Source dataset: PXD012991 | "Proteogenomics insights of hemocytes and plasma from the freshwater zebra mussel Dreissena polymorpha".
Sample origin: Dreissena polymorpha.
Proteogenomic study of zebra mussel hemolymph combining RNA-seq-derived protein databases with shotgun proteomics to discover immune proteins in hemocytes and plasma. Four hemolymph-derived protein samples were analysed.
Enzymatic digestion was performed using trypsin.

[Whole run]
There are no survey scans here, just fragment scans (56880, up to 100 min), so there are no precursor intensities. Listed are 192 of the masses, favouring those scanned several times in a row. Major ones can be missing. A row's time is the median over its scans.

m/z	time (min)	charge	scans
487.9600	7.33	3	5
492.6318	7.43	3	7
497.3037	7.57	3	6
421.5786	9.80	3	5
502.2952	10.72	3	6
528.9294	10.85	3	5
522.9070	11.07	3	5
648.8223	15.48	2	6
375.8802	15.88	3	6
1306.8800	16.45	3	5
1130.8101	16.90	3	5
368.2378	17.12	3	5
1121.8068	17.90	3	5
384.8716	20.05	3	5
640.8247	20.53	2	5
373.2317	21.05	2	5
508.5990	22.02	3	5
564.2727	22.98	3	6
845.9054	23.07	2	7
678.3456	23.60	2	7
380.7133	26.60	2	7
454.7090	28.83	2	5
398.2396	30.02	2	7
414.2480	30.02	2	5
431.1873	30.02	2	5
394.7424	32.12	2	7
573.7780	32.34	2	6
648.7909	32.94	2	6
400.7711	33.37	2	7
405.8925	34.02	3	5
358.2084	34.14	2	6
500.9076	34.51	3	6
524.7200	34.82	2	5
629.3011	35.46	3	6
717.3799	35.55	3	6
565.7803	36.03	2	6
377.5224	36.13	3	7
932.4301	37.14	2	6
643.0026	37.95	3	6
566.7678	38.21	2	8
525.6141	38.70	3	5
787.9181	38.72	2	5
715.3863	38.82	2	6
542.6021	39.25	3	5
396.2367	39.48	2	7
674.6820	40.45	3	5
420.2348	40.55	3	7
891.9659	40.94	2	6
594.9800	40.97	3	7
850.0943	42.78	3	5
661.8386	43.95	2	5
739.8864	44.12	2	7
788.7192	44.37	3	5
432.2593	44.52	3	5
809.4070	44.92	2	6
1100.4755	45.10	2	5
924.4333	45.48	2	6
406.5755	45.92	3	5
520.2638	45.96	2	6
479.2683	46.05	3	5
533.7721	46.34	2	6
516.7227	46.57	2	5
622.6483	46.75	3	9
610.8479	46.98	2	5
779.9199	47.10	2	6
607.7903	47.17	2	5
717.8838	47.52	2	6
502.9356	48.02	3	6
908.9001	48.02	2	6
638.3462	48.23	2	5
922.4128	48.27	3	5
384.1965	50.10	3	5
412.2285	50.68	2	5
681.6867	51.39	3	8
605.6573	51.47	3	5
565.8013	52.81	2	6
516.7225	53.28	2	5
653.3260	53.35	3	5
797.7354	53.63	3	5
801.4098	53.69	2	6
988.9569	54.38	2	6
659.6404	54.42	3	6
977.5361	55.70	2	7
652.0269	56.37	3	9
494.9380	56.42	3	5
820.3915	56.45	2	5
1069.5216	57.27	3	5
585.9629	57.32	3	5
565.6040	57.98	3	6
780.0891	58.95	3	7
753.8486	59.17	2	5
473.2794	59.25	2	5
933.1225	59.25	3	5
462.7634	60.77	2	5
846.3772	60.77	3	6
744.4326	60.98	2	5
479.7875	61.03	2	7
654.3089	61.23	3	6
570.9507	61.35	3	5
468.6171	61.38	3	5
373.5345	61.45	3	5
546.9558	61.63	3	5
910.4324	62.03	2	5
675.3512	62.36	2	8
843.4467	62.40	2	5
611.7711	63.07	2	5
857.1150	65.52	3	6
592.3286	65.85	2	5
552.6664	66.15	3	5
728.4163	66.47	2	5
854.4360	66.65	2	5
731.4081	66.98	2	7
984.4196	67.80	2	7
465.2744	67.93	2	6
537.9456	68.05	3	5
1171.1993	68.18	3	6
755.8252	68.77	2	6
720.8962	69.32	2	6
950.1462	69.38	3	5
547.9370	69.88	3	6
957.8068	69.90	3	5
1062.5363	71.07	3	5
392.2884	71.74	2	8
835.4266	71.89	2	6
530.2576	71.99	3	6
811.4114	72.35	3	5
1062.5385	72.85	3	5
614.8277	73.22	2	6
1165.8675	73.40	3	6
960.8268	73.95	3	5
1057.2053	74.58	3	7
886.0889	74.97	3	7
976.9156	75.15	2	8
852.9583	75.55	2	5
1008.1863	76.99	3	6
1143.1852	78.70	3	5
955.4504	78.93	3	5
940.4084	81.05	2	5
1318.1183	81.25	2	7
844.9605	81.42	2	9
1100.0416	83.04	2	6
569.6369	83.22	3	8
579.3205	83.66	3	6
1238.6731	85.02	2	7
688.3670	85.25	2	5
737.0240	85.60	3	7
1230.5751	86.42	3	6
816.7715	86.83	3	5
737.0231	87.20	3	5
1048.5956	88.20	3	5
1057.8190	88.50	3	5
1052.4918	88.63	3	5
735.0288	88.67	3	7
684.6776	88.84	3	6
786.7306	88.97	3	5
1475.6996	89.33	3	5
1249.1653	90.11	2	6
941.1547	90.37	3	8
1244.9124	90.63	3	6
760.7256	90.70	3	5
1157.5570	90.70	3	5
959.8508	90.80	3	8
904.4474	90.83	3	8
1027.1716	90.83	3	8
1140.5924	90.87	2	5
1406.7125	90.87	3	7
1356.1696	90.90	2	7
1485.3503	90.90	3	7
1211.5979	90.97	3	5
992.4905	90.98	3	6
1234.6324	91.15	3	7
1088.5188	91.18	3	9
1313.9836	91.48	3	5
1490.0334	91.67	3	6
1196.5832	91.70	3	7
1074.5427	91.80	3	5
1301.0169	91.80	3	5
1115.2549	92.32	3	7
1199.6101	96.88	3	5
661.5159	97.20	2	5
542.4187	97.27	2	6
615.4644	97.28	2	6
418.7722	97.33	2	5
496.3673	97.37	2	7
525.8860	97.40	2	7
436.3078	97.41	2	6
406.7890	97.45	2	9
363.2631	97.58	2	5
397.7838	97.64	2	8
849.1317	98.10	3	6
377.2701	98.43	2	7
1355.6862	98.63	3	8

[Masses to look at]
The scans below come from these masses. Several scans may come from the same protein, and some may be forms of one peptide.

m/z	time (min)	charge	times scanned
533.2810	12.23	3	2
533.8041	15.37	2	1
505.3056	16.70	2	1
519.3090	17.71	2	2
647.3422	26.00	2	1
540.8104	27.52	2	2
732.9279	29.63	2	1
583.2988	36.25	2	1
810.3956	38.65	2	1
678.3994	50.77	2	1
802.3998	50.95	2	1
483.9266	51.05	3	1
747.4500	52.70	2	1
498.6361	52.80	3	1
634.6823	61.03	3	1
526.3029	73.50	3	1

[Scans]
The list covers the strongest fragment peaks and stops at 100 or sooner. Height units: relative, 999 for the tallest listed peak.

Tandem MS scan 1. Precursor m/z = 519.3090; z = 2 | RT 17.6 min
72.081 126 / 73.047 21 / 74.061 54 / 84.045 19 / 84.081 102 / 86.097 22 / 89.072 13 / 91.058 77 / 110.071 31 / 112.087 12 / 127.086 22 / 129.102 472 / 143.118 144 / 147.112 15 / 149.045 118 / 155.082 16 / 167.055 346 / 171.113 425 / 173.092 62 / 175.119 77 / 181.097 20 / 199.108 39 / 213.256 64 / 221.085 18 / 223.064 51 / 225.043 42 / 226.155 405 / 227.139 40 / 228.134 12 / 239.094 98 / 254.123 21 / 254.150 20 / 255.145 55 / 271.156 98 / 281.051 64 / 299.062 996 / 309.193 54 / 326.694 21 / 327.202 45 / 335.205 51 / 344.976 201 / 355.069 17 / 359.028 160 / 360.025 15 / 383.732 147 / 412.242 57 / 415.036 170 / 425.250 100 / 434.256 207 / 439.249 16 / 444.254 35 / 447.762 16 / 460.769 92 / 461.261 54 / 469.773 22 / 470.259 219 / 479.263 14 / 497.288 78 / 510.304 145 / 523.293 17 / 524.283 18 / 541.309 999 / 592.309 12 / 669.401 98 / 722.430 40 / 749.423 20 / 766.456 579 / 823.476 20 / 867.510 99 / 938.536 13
Possible sequences:
- VATPKPATPR - confident, 99%
Protein: FHA domain-containing protein (DPMN_065973, A0A9D3YWY0)
Ion assignments: 541.309 is y5, 766.456 is b8, 171.113 is b2, 226.155 is int. PK, 434.256 is y8(2+), 383.732 is b8(2+), 510.304 is parent-18(2+), 143.118 is a2, 72.081 is immonium V, 84.081 is immonium K-17, 425.250 is y8-18(2+), 867.510 is y8, 669.401 is y6, 271.156 is y5(2+), 460.769 is y9-18(2+), 175.119 is y1, 173.092 is int. AT, 255.145 is y2-17, 74.061 is immonium T, 461.261 is y9-17(2+), 309.193 is int. TPK-18, 335.205 is y6(2+), 327.202 is int. TPK, 199.108 is int. TP, 444.254 is y4, 469.773 is y9(2+), 326.694 is y6-17(2+), 749.423 is b8-17, 254.150 is b3-18, 181.097 is int. TP-18, 524.283 is y5-17, 523.293 is y5-18, 155.082 is int. AT-18, 938.536 is y9, 112.087 is immonium R-17

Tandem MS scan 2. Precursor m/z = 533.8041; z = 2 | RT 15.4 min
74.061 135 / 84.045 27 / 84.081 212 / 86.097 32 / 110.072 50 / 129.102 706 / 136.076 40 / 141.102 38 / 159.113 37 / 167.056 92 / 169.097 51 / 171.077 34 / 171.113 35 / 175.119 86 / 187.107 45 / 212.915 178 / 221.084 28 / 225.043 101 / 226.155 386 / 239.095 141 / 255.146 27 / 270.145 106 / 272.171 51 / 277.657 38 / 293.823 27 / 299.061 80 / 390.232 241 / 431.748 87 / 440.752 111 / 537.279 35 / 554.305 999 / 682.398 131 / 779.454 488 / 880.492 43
Possible sequences:
- VSTPKPANPR - confident, 99%
Protein: FHA domain-containing protein (DPMN_065973, A0A9D3YWY0)
Ion assignments: 554.305 is y5, 779.454 is y7, 226.155 is int. PK, 390.232 is y7(2+), 84.081 is immonium K-17, 74.061 is immonium T, 682.398 is y6, 440.752 is y8(2+), 270.145 is b3-18, 431.748 is y8-18(2+), 175.119 is y1, 169.097 is b2-18, 272.171 is y2, 187.107 is b2, 880.492 is y8, 277.657 is y5(2+), 159.113 is a2, 537.279 is y5-17, 255.146 is y2-17

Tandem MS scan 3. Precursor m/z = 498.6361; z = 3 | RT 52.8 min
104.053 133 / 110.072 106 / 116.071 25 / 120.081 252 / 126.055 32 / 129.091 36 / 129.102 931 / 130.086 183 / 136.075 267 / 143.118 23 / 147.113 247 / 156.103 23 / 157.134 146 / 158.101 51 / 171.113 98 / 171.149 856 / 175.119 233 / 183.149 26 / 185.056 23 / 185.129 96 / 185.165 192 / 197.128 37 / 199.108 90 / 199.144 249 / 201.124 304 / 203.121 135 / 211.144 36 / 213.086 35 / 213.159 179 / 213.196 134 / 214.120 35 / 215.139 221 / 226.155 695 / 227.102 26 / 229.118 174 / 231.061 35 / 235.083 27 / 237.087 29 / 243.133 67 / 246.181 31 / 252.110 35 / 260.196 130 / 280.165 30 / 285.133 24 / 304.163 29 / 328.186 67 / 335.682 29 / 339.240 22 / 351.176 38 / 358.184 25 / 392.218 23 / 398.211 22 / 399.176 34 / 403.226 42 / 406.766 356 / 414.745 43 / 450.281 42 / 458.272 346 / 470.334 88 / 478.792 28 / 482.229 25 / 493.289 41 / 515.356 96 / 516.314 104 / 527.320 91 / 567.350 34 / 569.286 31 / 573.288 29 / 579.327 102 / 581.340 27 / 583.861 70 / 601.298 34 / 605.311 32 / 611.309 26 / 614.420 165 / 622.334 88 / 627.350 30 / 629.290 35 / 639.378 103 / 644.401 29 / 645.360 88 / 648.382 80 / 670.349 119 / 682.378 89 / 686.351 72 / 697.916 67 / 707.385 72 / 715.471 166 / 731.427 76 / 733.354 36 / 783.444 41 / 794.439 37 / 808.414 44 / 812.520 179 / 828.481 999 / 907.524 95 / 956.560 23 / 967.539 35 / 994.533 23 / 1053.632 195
Possible sequences:
- VVELPKPSSSPLLK - confident, 99%
Protein: FHA domain-containing protein (DPMN_065973, A0A9D3YWY0)
Ion assignments: 828.481 is y8, 129.102 is y1-18, 171.149 is a2, 199.144 is b2, 147.113 is y1, 1053.632 is y10, 130.086 is y1-17, 260.196 is y2, 639.378 is y12-18(2+), 527.320 is y10(2+), 470.334 is y4, 648.382 is y12(2+), 731.427 is y7, 583.861 is y11(2+), 697.916 is y13(2+), 328.186 is b3, 414.745 is y8(2+), 644.401 is y6, 478.792 is y9(2+), 339.240 is int. LPK

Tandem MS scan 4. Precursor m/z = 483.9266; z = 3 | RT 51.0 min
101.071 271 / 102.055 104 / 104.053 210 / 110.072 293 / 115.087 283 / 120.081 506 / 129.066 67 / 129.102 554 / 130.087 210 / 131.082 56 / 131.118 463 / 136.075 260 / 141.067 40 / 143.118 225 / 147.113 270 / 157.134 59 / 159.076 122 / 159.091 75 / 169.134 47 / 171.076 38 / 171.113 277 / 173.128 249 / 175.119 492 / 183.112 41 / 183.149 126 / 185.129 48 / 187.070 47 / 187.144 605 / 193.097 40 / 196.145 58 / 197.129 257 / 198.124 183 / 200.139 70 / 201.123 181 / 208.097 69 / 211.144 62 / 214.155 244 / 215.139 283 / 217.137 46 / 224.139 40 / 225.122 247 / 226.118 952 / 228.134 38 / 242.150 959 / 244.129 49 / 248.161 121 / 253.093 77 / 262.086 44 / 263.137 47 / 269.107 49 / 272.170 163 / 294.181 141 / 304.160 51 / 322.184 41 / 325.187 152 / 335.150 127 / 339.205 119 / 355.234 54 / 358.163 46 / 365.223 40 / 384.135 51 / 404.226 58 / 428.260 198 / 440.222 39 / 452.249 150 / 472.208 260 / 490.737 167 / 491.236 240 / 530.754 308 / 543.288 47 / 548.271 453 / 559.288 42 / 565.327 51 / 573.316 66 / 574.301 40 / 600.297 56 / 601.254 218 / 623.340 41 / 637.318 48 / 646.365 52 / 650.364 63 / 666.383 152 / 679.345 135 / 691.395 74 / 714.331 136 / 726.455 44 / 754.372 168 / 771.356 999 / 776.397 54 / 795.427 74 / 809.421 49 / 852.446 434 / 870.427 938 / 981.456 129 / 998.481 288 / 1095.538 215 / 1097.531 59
Possible sequences:
- IQLPQVGLEHC[Carbamidomethyl]R - confident, 99%
Protein: FHA domain-containing protein (DPMN_065973, A0A9D3YWY0)
Ion assignments: 771.356 is y6, 242.150 is b2, 870.427 is y7, 175.119 is y1, 548.271 is y9(2+), 110.072 is immonium H, 998.481 is y8, 101.071 is immonium Q, 472.208 is y3, 225.122 is b2-17, 214.155 is a2, 491.236 is y8-17(2+), 601.254 is y4, 1095.538 is y9, 490.737 is y8-18(2+), 325.187 is int. PQV, 714.331 is y5, 981.456 is y8-17, 335.150 is y2, 339.205 is int. QLP, 102.055 is immonium E, 355.234 is b3, 224.139 is b2-18

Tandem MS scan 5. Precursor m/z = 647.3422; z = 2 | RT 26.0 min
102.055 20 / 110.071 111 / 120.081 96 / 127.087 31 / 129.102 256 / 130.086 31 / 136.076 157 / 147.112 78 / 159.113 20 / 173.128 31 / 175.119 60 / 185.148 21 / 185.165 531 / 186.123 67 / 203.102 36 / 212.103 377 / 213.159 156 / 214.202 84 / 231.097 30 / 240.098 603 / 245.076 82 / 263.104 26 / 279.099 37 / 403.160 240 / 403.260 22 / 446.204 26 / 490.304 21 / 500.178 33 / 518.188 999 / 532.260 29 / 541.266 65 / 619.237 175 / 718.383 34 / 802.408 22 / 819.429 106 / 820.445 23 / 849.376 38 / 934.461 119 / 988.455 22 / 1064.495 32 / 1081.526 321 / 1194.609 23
Possible sequences:
- VIFDTNNSAGKK - confident, 99%
Protein: FHA domain-containing protein (DPMN_065973, A0A9D3YWY0)
Ion assignments: 185.165 is a2, 1081.526 is y10, 129.102 is y1-18, 213.159 is b2, 934.461 is y9, 819.429 is y8, 120.081 is immonium F, 147.112 is y1, 541.266 is y10(2+), 718.383 is y7, 1064.495 is y10-17, 130.086 is y1-17, 532.260 is y10-18(2+), 1194.609 is y11, 802.408 is y8-17

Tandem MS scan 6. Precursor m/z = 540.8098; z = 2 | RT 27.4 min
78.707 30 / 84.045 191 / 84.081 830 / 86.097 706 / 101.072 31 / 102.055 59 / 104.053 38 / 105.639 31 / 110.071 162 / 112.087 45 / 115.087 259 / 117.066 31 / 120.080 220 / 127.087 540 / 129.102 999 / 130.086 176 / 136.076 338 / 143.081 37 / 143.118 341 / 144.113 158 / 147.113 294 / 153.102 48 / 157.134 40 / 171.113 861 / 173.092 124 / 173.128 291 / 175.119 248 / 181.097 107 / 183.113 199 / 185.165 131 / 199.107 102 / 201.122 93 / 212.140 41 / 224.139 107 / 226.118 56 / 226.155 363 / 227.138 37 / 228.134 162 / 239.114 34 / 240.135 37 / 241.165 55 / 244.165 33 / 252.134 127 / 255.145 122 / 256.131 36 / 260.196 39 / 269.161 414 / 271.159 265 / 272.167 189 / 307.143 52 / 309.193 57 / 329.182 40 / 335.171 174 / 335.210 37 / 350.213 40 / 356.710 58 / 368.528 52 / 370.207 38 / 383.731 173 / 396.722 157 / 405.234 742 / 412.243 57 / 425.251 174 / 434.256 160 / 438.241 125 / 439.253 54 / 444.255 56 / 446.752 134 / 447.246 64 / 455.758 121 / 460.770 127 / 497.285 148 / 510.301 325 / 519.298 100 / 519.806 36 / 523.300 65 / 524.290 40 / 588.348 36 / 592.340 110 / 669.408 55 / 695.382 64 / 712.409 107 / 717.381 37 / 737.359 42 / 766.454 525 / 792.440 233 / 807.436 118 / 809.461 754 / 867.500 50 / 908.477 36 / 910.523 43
Possible sequences: unidentified

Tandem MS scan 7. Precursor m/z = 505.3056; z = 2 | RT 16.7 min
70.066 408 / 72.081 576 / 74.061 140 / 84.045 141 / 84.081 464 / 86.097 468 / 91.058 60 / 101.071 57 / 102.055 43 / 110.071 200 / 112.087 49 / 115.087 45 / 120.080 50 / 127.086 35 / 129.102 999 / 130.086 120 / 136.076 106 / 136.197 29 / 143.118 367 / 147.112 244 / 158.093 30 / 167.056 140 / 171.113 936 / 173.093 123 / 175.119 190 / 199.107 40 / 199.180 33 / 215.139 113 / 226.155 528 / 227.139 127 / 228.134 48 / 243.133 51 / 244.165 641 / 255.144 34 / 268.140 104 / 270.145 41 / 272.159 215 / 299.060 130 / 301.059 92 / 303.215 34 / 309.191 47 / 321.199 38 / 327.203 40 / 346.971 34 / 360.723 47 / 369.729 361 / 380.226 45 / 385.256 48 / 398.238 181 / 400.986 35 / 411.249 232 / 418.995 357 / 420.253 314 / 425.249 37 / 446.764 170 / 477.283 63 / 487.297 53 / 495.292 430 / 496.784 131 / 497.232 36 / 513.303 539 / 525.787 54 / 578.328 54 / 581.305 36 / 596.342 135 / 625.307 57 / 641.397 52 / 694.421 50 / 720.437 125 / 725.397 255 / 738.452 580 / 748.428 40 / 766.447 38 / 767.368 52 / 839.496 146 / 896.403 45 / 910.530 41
Possible sequences:
- VATPKPATPK - confident, 99%
Protein: FHA domain-containing protein (DPMN_065973, A0A9D3YWY0)
Ion assignments: 129.102 is y1-18, 171.113 is b2, 244.165 is y2, 738.452 is y7, 72.081 is immonium V, 513.303 is y5, 226.155 is y2-18, 84.081 is immonium K-17, 495.292 is y5-18, 70.066 is immonium P, 143.118 is a2, 369.729 is y7(2+), 420.253 is y8(2+), 147.112 is y1, 411.249 is y8-18(2+), 272.159 is b3, 398.238 is y4-18, 446.764 is y9-18(2+), 839.496 is y8, 74.061 is immonium T, 227.139 is y2-17, 720.437 is y7-18, 173.093 is int. AT, 130.086 is y1-17, 641.397 is y6, 360.723 is y7-18(2+), 270.145 is int. ATP, 910.530 is y9, 748.428 is b8-18, 199.107 is int. TP, 327.203 is y3-18, 766.447 is b8, 321.199 is y6(2+)

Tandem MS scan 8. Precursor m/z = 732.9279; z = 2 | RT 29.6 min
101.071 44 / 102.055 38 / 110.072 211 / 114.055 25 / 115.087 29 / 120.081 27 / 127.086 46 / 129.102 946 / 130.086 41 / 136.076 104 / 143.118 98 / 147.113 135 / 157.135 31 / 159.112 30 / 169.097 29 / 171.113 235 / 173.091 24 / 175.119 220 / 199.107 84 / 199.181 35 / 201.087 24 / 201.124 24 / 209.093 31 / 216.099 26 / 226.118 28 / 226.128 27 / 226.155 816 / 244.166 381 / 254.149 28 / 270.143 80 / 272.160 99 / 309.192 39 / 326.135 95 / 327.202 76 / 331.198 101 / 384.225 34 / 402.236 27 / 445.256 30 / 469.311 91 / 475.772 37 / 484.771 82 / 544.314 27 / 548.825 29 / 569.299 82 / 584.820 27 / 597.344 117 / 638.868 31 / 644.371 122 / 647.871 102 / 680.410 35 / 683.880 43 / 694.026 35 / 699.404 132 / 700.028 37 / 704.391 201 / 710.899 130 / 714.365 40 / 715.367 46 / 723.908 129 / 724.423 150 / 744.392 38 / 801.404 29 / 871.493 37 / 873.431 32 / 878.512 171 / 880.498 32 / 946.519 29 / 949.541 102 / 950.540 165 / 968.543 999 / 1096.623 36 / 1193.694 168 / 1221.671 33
Possible sequences:
- VATPKPATPTVASPK - confident, 99%
Protein: FHA domain-containing protein (DPMN_065973, A0A9D3YWY0)
Ion assignments: 968.543 is y10, 129.102 is y1-18, 226.155 is y2-18, 244.166 is y2, 171.113 is b2, 1193.694 is y12, 950.540 is y10-18, 724.423 is parent-17(2+), 147.113 is y1, 699.404 is y7, 723.908 is parent-18(2+), 597.344 is y12(2+), 647.871 is y13(2+), 331.198 is y3, 272.160 is b3, 143.118 is a2, 199.107 is int. TP, 484.771 is y10(2+), 270.143 is int. ATP, 327.202 is int. TPK, 130.086 is y1-17, 309.192 is int. TPK-18, 871.493 is y9, 475.772 is y10-18(2+), 1096.623 is y11, 384.225 is y4-18, 1221.671 is b13, 638.868 is y13-18(2+), 548.825 is y11(2+), 169.097 is int. PA, 254.149 is b3-18, 402.236 is y4, 201.124 is int. TV, 173.091 is int. AT

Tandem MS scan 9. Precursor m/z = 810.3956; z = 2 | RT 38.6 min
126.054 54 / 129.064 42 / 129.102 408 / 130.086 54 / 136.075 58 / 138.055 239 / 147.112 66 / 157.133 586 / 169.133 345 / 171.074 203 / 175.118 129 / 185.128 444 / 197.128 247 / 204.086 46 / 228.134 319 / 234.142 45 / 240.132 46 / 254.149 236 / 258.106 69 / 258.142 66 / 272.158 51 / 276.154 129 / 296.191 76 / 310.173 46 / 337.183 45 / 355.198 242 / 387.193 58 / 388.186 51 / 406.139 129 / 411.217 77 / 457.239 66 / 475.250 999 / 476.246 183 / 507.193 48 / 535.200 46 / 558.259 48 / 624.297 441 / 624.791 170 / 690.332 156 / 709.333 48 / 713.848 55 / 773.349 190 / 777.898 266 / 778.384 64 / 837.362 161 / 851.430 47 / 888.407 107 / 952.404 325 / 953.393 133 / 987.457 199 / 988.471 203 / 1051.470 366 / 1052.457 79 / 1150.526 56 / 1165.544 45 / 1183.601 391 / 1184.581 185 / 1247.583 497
Possible sequences:
- ALSTPVVDM[Oxidation]SQPGSSK - probable, 90%
Protein: FHA domain-containing protein (DPMN_065973, A0A9D3YWY0)
Ion assignments: 475.250 is y5, 157.133 is a2, 1247.583 is y12, 185.128 is b2, 624.297 is y12(2+), 129.102 is y1-18, 1051.470 is y10, 169.133 is int. PV-28, 952.404 is y9, 197.128 is int. PV, 355.198 is b4-18, 254.149 is b3-18, 837.362 is y8, 690.332 is y7, 457.239 is y5-18, 147.112 is y1, 1150.526 is y11, 130.086 is y1-17, 272.158 is b3, 709.333 is y14-18(2+), 558.259 is int. PVVDM[Oxidation], 234.142 is y2

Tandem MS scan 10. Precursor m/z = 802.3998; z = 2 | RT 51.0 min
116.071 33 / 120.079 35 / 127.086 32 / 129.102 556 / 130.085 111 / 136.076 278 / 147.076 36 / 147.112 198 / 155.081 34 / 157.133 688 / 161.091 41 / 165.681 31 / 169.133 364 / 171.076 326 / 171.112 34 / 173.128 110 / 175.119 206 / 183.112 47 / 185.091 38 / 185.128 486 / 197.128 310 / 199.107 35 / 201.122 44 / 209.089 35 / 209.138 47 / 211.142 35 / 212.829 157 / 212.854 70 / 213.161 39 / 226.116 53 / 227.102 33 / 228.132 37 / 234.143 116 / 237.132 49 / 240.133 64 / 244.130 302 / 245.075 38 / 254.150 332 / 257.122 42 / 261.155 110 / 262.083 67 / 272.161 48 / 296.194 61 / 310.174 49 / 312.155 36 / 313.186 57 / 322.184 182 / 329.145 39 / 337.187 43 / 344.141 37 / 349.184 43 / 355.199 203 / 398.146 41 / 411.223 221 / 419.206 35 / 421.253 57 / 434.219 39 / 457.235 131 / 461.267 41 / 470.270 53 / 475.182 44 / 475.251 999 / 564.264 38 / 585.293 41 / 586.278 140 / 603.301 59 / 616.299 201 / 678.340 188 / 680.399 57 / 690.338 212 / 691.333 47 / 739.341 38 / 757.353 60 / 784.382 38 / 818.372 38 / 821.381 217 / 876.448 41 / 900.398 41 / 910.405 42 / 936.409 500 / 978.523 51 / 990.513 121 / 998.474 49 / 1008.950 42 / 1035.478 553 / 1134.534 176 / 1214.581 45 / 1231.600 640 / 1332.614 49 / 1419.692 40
Relative to scan 9, this peptide measures about 15.99 Da lighter. Recurring here: scan 9's b2, b3, y1, y2, y5 and y7. Moved by the same mass: that scan's y8 to 821.381, y9 to 936.409, y10 to 1035.478, y11 to 1134.534, y12 to 1231.600.
Possible sequences:
- ALSTPVVDMSQPGSSK - confident, 99%
Protein: FHA domain-containing protein (DPMN_065973, A0A9D3YWY0)
Ion assignments: 475.251 is y5, 157.133 is a2, 1231.600 is y12, 129.102 is y1-18, 1035.478 is y10, 936.409 is y9, 185.128 is b2, 169.133 is int. PV-28, 254.150 is b3-18, 197.128 is int. PV, 411.223 is int. PVVD, 821.381 is y8, 690.338 is y7, 355.199 is b4-18, 616.299 is y12(2+), 147.112 is y1, 1134.534 is y11, 586.278 is y6-17, 457.235 is y5-18, 234.143 is y2, 130.085 is y1-17, 173.128 is int. LS-28, 296.194 is int. PVV, 603.301 is y6, 226.116 is int. QP, 470.270 is b5, 272.161 is b3, 183.112 is int. LS-18, 1214.581 is y12-17, 201.122 is int. LS, 585.293 is y6-18, 1419.692 is y14, 329.145 is int. PGSS, 199.107 is int. TP, 155.081 is int. PG, 171.112 is int. TP-28, 127.086 is int. PG-28

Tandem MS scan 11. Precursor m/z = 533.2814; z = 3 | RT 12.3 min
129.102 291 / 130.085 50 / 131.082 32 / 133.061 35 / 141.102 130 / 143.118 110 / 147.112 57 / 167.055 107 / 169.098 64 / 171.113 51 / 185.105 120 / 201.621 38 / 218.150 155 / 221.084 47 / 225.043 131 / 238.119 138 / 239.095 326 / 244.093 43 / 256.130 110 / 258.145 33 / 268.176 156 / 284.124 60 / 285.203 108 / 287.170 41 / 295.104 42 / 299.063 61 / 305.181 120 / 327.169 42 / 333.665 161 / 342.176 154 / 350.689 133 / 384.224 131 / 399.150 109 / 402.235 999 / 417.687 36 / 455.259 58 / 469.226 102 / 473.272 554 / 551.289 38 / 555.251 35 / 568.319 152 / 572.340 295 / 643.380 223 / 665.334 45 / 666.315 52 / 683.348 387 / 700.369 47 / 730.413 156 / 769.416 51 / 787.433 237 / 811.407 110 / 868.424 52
Possible sequences:
- KRPADDQGSAVAPSAK - confident, 99%
Protein: FHA domain-containing protein (DPMN_065973, A0A9D3YWY0)
Ion assignments: 402.235 is y4, 473.272 is y5, 683.348 is b6, 572.340 is y6, 129.102 is y1-18, 787.433 is y9, 643.380 is y7, 333.665 is b6-17(2+), 730.413 is y8, 268.176 is b2-17, 218.150 is y2, 342.176 is b6(2+), 568.319 is b5, 238.119 is int. APS-18, 384.224 is y4-18, 141.102 is int. PA-28, 305.181 is y3, 256.130 is int. APS, 143.118 is int. AV-28, 811.407 is b7, 399.150 is int. PADD, 285.203 is b2, 469.226 is b9-18(2+), 169.098 is int. PA, 284.124 is int. PAD, 455.259 is y5-18, 147.112 is y1, 666.315 is b6-17, 868.424 is b8, 171.113 is int. AV, 769.416 is y9-18, 130.085 is y1-17, 665.334 is b6-18, 244.093 is int. DQ, 327.169 is int. APSA, 287.170 is y3-18, 201.621 is y4(2+), 551.289 is b5-17, 258.145 is int. SAV

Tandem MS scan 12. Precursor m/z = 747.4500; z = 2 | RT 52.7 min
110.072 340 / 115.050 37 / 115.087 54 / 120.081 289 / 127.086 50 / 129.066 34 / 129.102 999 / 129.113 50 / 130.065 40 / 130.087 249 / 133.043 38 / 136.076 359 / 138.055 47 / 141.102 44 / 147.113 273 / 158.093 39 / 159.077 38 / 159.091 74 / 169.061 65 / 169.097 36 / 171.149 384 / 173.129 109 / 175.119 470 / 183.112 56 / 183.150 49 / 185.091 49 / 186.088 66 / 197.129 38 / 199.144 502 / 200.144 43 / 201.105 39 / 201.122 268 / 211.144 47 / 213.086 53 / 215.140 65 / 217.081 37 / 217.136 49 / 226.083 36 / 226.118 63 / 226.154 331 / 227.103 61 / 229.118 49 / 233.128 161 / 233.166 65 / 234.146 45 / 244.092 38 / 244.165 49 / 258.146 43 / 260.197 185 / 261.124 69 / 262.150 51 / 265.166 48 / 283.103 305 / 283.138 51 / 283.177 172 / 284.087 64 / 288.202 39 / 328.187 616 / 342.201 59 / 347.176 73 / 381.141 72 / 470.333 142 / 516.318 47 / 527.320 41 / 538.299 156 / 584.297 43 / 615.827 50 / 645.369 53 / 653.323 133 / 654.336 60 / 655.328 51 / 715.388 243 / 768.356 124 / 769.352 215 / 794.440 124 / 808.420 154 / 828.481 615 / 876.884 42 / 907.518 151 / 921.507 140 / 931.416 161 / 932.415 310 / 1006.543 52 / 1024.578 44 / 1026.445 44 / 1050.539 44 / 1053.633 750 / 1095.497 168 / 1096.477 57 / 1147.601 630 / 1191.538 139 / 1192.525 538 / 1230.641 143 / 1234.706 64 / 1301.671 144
The same neutral mass as scan 3, in a different charge state and at about the same time. Shared peaks include scan 3's b2, b3, y1, y2, y4, y8, y10 and y10(2+).
Possible sequences:
- VVELPKPSSSPLLK - confident, 99%
Protein: FHA domain-containing protein (DPMN_065973, A0A9D3YWY0)
Ion assignments: 129.102 is y1-18, 1053.633 is y10, 328.187 is b3, 828.481 is y8, 199.144 is b2, 171.149 is a2, 147.113 is y1, 130.087 is y1-17, 260.197 is y2, 470.333 is y4, 1234.706 is b12, 342.201 is int. VEL, 1024.578 is b10, 527.320 is y10(2+)

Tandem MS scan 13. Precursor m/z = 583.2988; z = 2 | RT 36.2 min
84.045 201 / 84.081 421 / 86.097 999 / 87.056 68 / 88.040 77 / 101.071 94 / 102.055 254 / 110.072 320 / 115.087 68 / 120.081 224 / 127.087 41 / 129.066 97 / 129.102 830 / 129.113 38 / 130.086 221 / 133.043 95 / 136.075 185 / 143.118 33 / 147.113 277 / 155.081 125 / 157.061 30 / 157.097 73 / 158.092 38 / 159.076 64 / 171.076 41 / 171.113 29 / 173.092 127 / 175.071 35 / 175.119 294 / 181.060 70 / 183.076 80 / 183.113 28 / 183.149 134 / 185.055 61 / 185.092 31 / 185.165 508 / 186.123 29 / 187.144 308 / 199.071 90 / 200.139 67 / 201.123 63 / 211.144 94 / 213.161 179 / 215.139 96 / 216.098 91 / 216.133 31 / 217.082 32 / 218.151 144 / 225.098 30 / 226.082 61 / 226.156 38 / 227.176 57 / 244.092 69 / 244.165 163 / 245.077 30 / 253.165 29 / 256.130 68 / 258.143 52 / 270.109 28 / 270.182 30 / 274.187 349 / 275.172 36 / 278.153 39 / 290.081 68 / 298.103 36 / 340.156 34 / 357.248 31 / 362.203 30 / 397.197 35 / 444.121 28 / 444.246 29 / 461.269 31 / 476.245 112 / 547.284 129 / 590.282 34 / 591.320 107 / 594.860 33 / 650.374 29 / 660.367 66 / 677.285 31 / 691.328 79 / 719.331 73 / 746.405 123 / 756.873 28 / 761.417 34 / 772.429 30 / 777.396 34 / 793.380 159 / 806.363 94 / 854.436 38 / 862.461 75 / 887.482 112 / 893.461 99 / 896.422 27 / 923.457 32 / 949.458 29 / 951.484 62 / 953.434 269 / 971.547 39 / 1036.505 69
Against scan 5, the neutral mass is about 128.09 Da lighter. Shared peaks include that scan's b2 and y1. Moved by the same mass: that scan's y7 to 590.282 (y6 here), y8 to 691.328 (y7 here), y9 to 806.363 (y8 here), y10 to 953.434 (y9 here).
Possible sequences:
- VIFDTNNSAGK - confident, 99%
Protein: FHA domain-containing protein (DPMN_065973, A0A9D3YWY0)
Ion assignments: 86.097 is immonium L/I, 129.102 is y1-18, 185.165 is a2, 84.081 is immonium K-17, 147.113 is y1, 953.434 is y9, 120.081 is immonium F, 130.086 is y1-17, 213.161 is b2, 476.245 is y5, 806.363 is y8, 216.098 is int. SAG, 691.328 is y7, 88.040 is immonium D, 87.056 is immonium N, 258.143 is y3-17, 275.172 is y3, 590.282 is y6, 362.203 is y4, 186.123 is y2-18

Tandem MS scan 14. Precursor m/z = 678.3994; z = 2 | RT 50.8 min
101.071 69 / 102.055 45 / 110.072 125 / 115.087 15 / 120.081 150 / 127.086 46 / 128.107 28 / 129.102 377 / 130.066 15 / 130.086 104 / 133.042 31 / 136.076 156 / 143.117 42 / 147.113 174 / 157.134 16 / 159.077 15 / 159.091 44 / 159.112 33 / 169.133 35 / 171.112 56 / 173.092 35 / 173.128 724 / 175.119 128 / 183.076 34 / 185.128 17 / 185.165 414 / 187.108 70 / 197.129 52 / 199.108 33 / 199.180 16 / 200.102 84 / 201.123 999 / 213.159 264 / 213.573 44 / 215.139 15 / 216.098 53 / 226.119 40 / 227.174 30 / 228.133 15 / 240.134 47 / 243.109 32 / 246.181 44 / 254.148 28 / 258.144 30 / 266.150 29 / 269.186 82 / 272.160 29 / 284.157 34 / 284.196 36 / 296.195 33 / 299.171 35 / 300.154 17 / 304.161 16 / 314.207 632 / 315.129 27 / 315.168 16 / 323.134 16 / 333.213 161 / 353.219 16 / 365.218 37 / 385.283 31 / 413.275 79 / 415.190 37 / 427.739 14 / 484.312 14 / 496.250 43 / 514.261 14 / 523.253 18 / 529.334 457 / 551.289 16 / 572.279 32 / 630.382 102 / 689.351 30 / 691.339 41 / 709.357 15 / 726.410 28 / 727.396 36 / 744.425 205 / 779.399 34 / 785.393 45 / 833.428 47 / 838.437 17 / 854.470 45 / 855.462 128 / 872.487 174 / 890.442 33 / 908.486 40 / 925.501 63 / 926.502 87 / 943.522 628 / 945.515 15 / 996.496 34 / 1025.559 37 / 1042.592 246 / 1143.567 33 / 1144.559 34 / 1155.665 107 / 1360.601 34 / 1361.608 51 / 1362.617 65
Possible sequences:
- SILVAQNTPVSVK - confident, 99%
Protein: FHA domain-containing protein (DPMN_065973, A0A9D3YWY0)
Ion assignments: 201.123 is b2, 173.128 is a2, 314.207 is b3, 943.522 is y9, 529.334 is y5, 185.165 is int. LV-28, 129.102 is y1-18, 213.159 is int. LV, 1042.592 is y10, 744.425 is y7, 147.113 is y1, 872.487 is y8, 333.213 is y3, 855.462 is y8-17, 1155.665 is y11, 130.086 is y1-17, 630.382 is y6, 926.502 is y9-17, 200.102 is int. AQ, 413.275 is b4, 187.108 is int. VS, 101.071 is immonium Q, 925.501 is y9-18, 171.112 is int. VA, 216.098 is int. NT, 197.129 is int. PV, 854.470 is y8-18, 246.181 is y2, 143.117 is int. VA-28, 415.190 is int. AQNT, 1025.559 is y10-17, 284.196 is int. LVA, 727.396 is y7-17, 169.133 is int. PV-28, 299.171 is int. VAQ, 159.112 is int. VS-28, 296.195 is b3-18, 199.108 is int. TP, 243.109 is int. QN, 385.283 is a4, 227.174 is int. IL, 726.410 is b7, 199.180 is int. IL-28, 427.739 is y8-18(2+), 484.312 is b5

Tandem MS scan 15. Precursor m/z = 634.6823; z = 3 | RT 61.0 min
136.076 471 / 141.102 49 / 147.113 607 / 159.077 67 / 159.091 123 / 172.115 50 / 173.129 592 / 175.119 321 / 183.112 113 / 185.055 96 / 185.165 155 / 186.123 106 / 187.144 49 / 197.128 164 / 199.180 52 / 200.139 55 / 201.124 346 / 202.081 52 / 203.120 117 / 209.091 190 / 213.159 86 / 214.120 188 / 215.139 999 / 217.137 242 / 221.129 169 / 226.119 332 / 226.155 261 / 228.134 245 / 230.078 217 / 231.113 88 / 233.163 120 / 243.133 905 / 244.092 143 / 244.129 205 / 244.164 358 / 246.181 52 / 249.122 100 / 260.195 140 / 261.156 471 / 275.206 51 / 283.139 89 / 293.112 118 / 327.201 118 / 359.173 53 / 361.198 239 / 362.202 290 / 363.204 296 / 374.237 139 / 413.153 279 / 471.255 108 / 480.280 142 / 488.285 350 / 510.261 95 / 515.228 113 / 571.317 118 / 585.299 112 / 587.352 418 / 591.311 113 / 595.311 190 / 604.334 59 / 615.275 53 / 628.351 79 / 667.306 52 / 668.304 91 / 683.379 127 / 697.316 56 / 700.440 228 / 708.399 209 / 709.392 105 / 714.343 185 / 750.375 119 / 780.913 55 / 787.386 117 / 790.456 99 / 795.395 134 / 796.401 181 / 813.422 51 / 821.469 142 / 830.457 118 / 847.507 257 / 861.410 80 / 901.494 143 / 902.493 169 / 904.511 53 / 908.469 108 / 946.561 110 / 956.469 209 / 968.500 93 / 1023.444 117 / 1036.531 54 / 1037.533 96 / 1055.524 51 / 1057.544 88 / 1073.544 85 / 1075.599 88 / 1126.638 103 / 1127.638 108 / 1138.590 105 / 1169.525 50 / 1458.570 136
Possible sequences:
- LEVNENKEVFLVNLNK - confident, 99%
Protein: FHA domain-containing protein (DPMN_065973, A0A9D3YWY0)
Ion assignments: 215.139 is a2, 243.133 is b2, 147.113 is y1, 261.156 is y2, 587.352 is y5, 488.285 is y4, 847.507 is y7, 700.440 is y6, 956.469 is b8, 244.129 is y2-17, 374.237 is y3, 830.457 is y14(2+), 327.201 is int. LVN, 585.299 is b5, 946.561 is y8, 471.255 is y4-17, 1037.533 is b9-18, 1075.599 is y9, 780.913 is y13(2+), 1055.524 is b9

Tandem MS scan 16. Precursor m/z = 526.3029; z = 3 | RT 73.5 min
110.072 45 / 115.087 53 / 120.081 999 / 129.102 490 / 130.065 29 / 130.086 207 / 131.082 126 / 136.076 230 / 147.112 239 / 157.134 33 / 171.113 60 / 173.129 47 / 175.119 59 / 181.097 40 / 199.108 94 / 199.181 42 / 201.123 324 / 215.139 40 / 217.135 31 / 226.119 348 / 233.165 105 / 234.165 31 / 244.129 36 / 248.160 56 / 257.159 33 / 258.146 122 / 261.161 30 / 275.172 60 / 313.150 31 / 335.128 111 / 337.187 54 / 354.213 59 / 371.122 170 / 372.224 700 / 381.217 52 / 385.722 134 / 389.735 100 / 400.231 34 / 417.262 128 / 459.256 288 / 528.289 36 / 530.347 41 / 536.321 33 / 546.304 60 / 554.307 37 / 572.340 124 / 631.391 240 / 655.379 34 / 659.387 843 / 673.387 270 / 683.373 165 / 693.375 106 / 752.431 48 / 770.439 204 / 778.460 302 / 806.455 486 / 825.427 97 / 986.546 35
Possible sequences:
- LFRLEFPTLSPQK isolated at M+1 - confident, 99%
Protein: FHA domain-containing protein (DPMN_065973, A0A9D3YWY0)
Ion assignments: 120.081 is immonium F, 659.387 is b5, 372.224 is y3, 129.102 is y1-18, 806.455 is b6, 226.119 is int. PQ, 201.123 is int. LS, 778.460 is a6, 459.256 is y4, 673.387 is y6, 631.391 is a5, 147.112 is y1, 130.086 is y1-17, 770.439 is y7, 385.722 is y7(2+), 417.262 is b3, 572.340 is y5, 258.146 is y2-17, 233.165 is a2, 199.108 is int. PT, 171.113 is int. PT-28, 546.304 is int. FRLE, 275.172 is y2, 354.213 is y3-18, 752.431 is y7-18, 173.129 is int. LS-28, 530.347 is b4, 181.097 is int. PT-18, 215.139 is int. TL, 986.546 is b8-18, 655.379 is y6-18, 400.231 is b3-17, 257.159 is b4-17(2+), 313.150 is int. SPQ, 261.161 is b2

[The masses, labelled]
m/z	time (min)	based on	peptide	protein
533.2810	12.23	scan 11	KRPADDQGSAVAPSAK	FHA domain-containing protein (A0A9D3YWY0)
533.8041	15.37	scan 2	VSTPKPANPR	FHA domain-containing protein (A0A9D3YWY0)
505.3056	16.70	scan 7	VATPKPATPK	FHA domain-containing protein (A0A9D3YWY0)
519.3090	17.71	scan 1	VATPKPATPR	FHA domain-containing protein (A0A9D3YWY0)
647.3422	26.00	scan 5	VIFDTNNSAGKK	FHA domain-containing protein (A0A9D3YWY0)
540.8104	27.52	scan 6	unknown	-
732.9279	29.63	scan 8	VATPKPATPTVASPK	FHA domain-containing protein (A0A9D3YWY0)
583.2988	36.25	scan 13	VIFDTNNSAGK	FHA domain-containing protein (A0A9D3YWY0)
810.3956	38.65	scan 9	ALSTPVVDM[Oxidation]SQPGSSK	FHA domain-containing protein (A0A9D3YWY0)
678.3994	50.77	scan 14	SILVAQNTPVSVK	FHA domain-containing protein (A0A9D3YWY0)
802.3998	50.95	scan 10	ALSTPVVDMSQPGSSK	FHA domain-containing protein (A0A9D3YWY0)
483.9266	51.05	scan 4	IQLPQVGLEHC[Carbamidomethyl]R	FHA domain-containing protein (A0A9D3YWY0)
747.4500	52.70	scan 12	VVELPKPSSSPLLK	FHA domain-containing protein (A0A9D3YWY0)
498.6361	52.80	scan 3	VVELPKPSSSPLLK	FHA domain-containing protein (A0A9D3YWY0)
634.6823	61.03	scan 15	LEVNENKEVFLVNLNK	FHA domain-containing protein (A0A9D3YWY0)
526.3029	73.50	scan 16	LFRLEFPTLSPQK isolated at M+1	FHA domain-containing protein (A0A9D3YWY0)

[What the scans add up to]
- Scans 1, 2, 3, 4, 5, 7, 8, 9, 10, 11, 12, 13, 14, 15 and 16: 13 peptides of FHA domain-containing protein (DPMN_065973, A0A9D3YWY0). These scans cover residues 38-65, 94-106, 159-171, 197-212, 260-284, 290-299, 380-389, 456-467, 486-501 and 535-548 of its 1868 residues.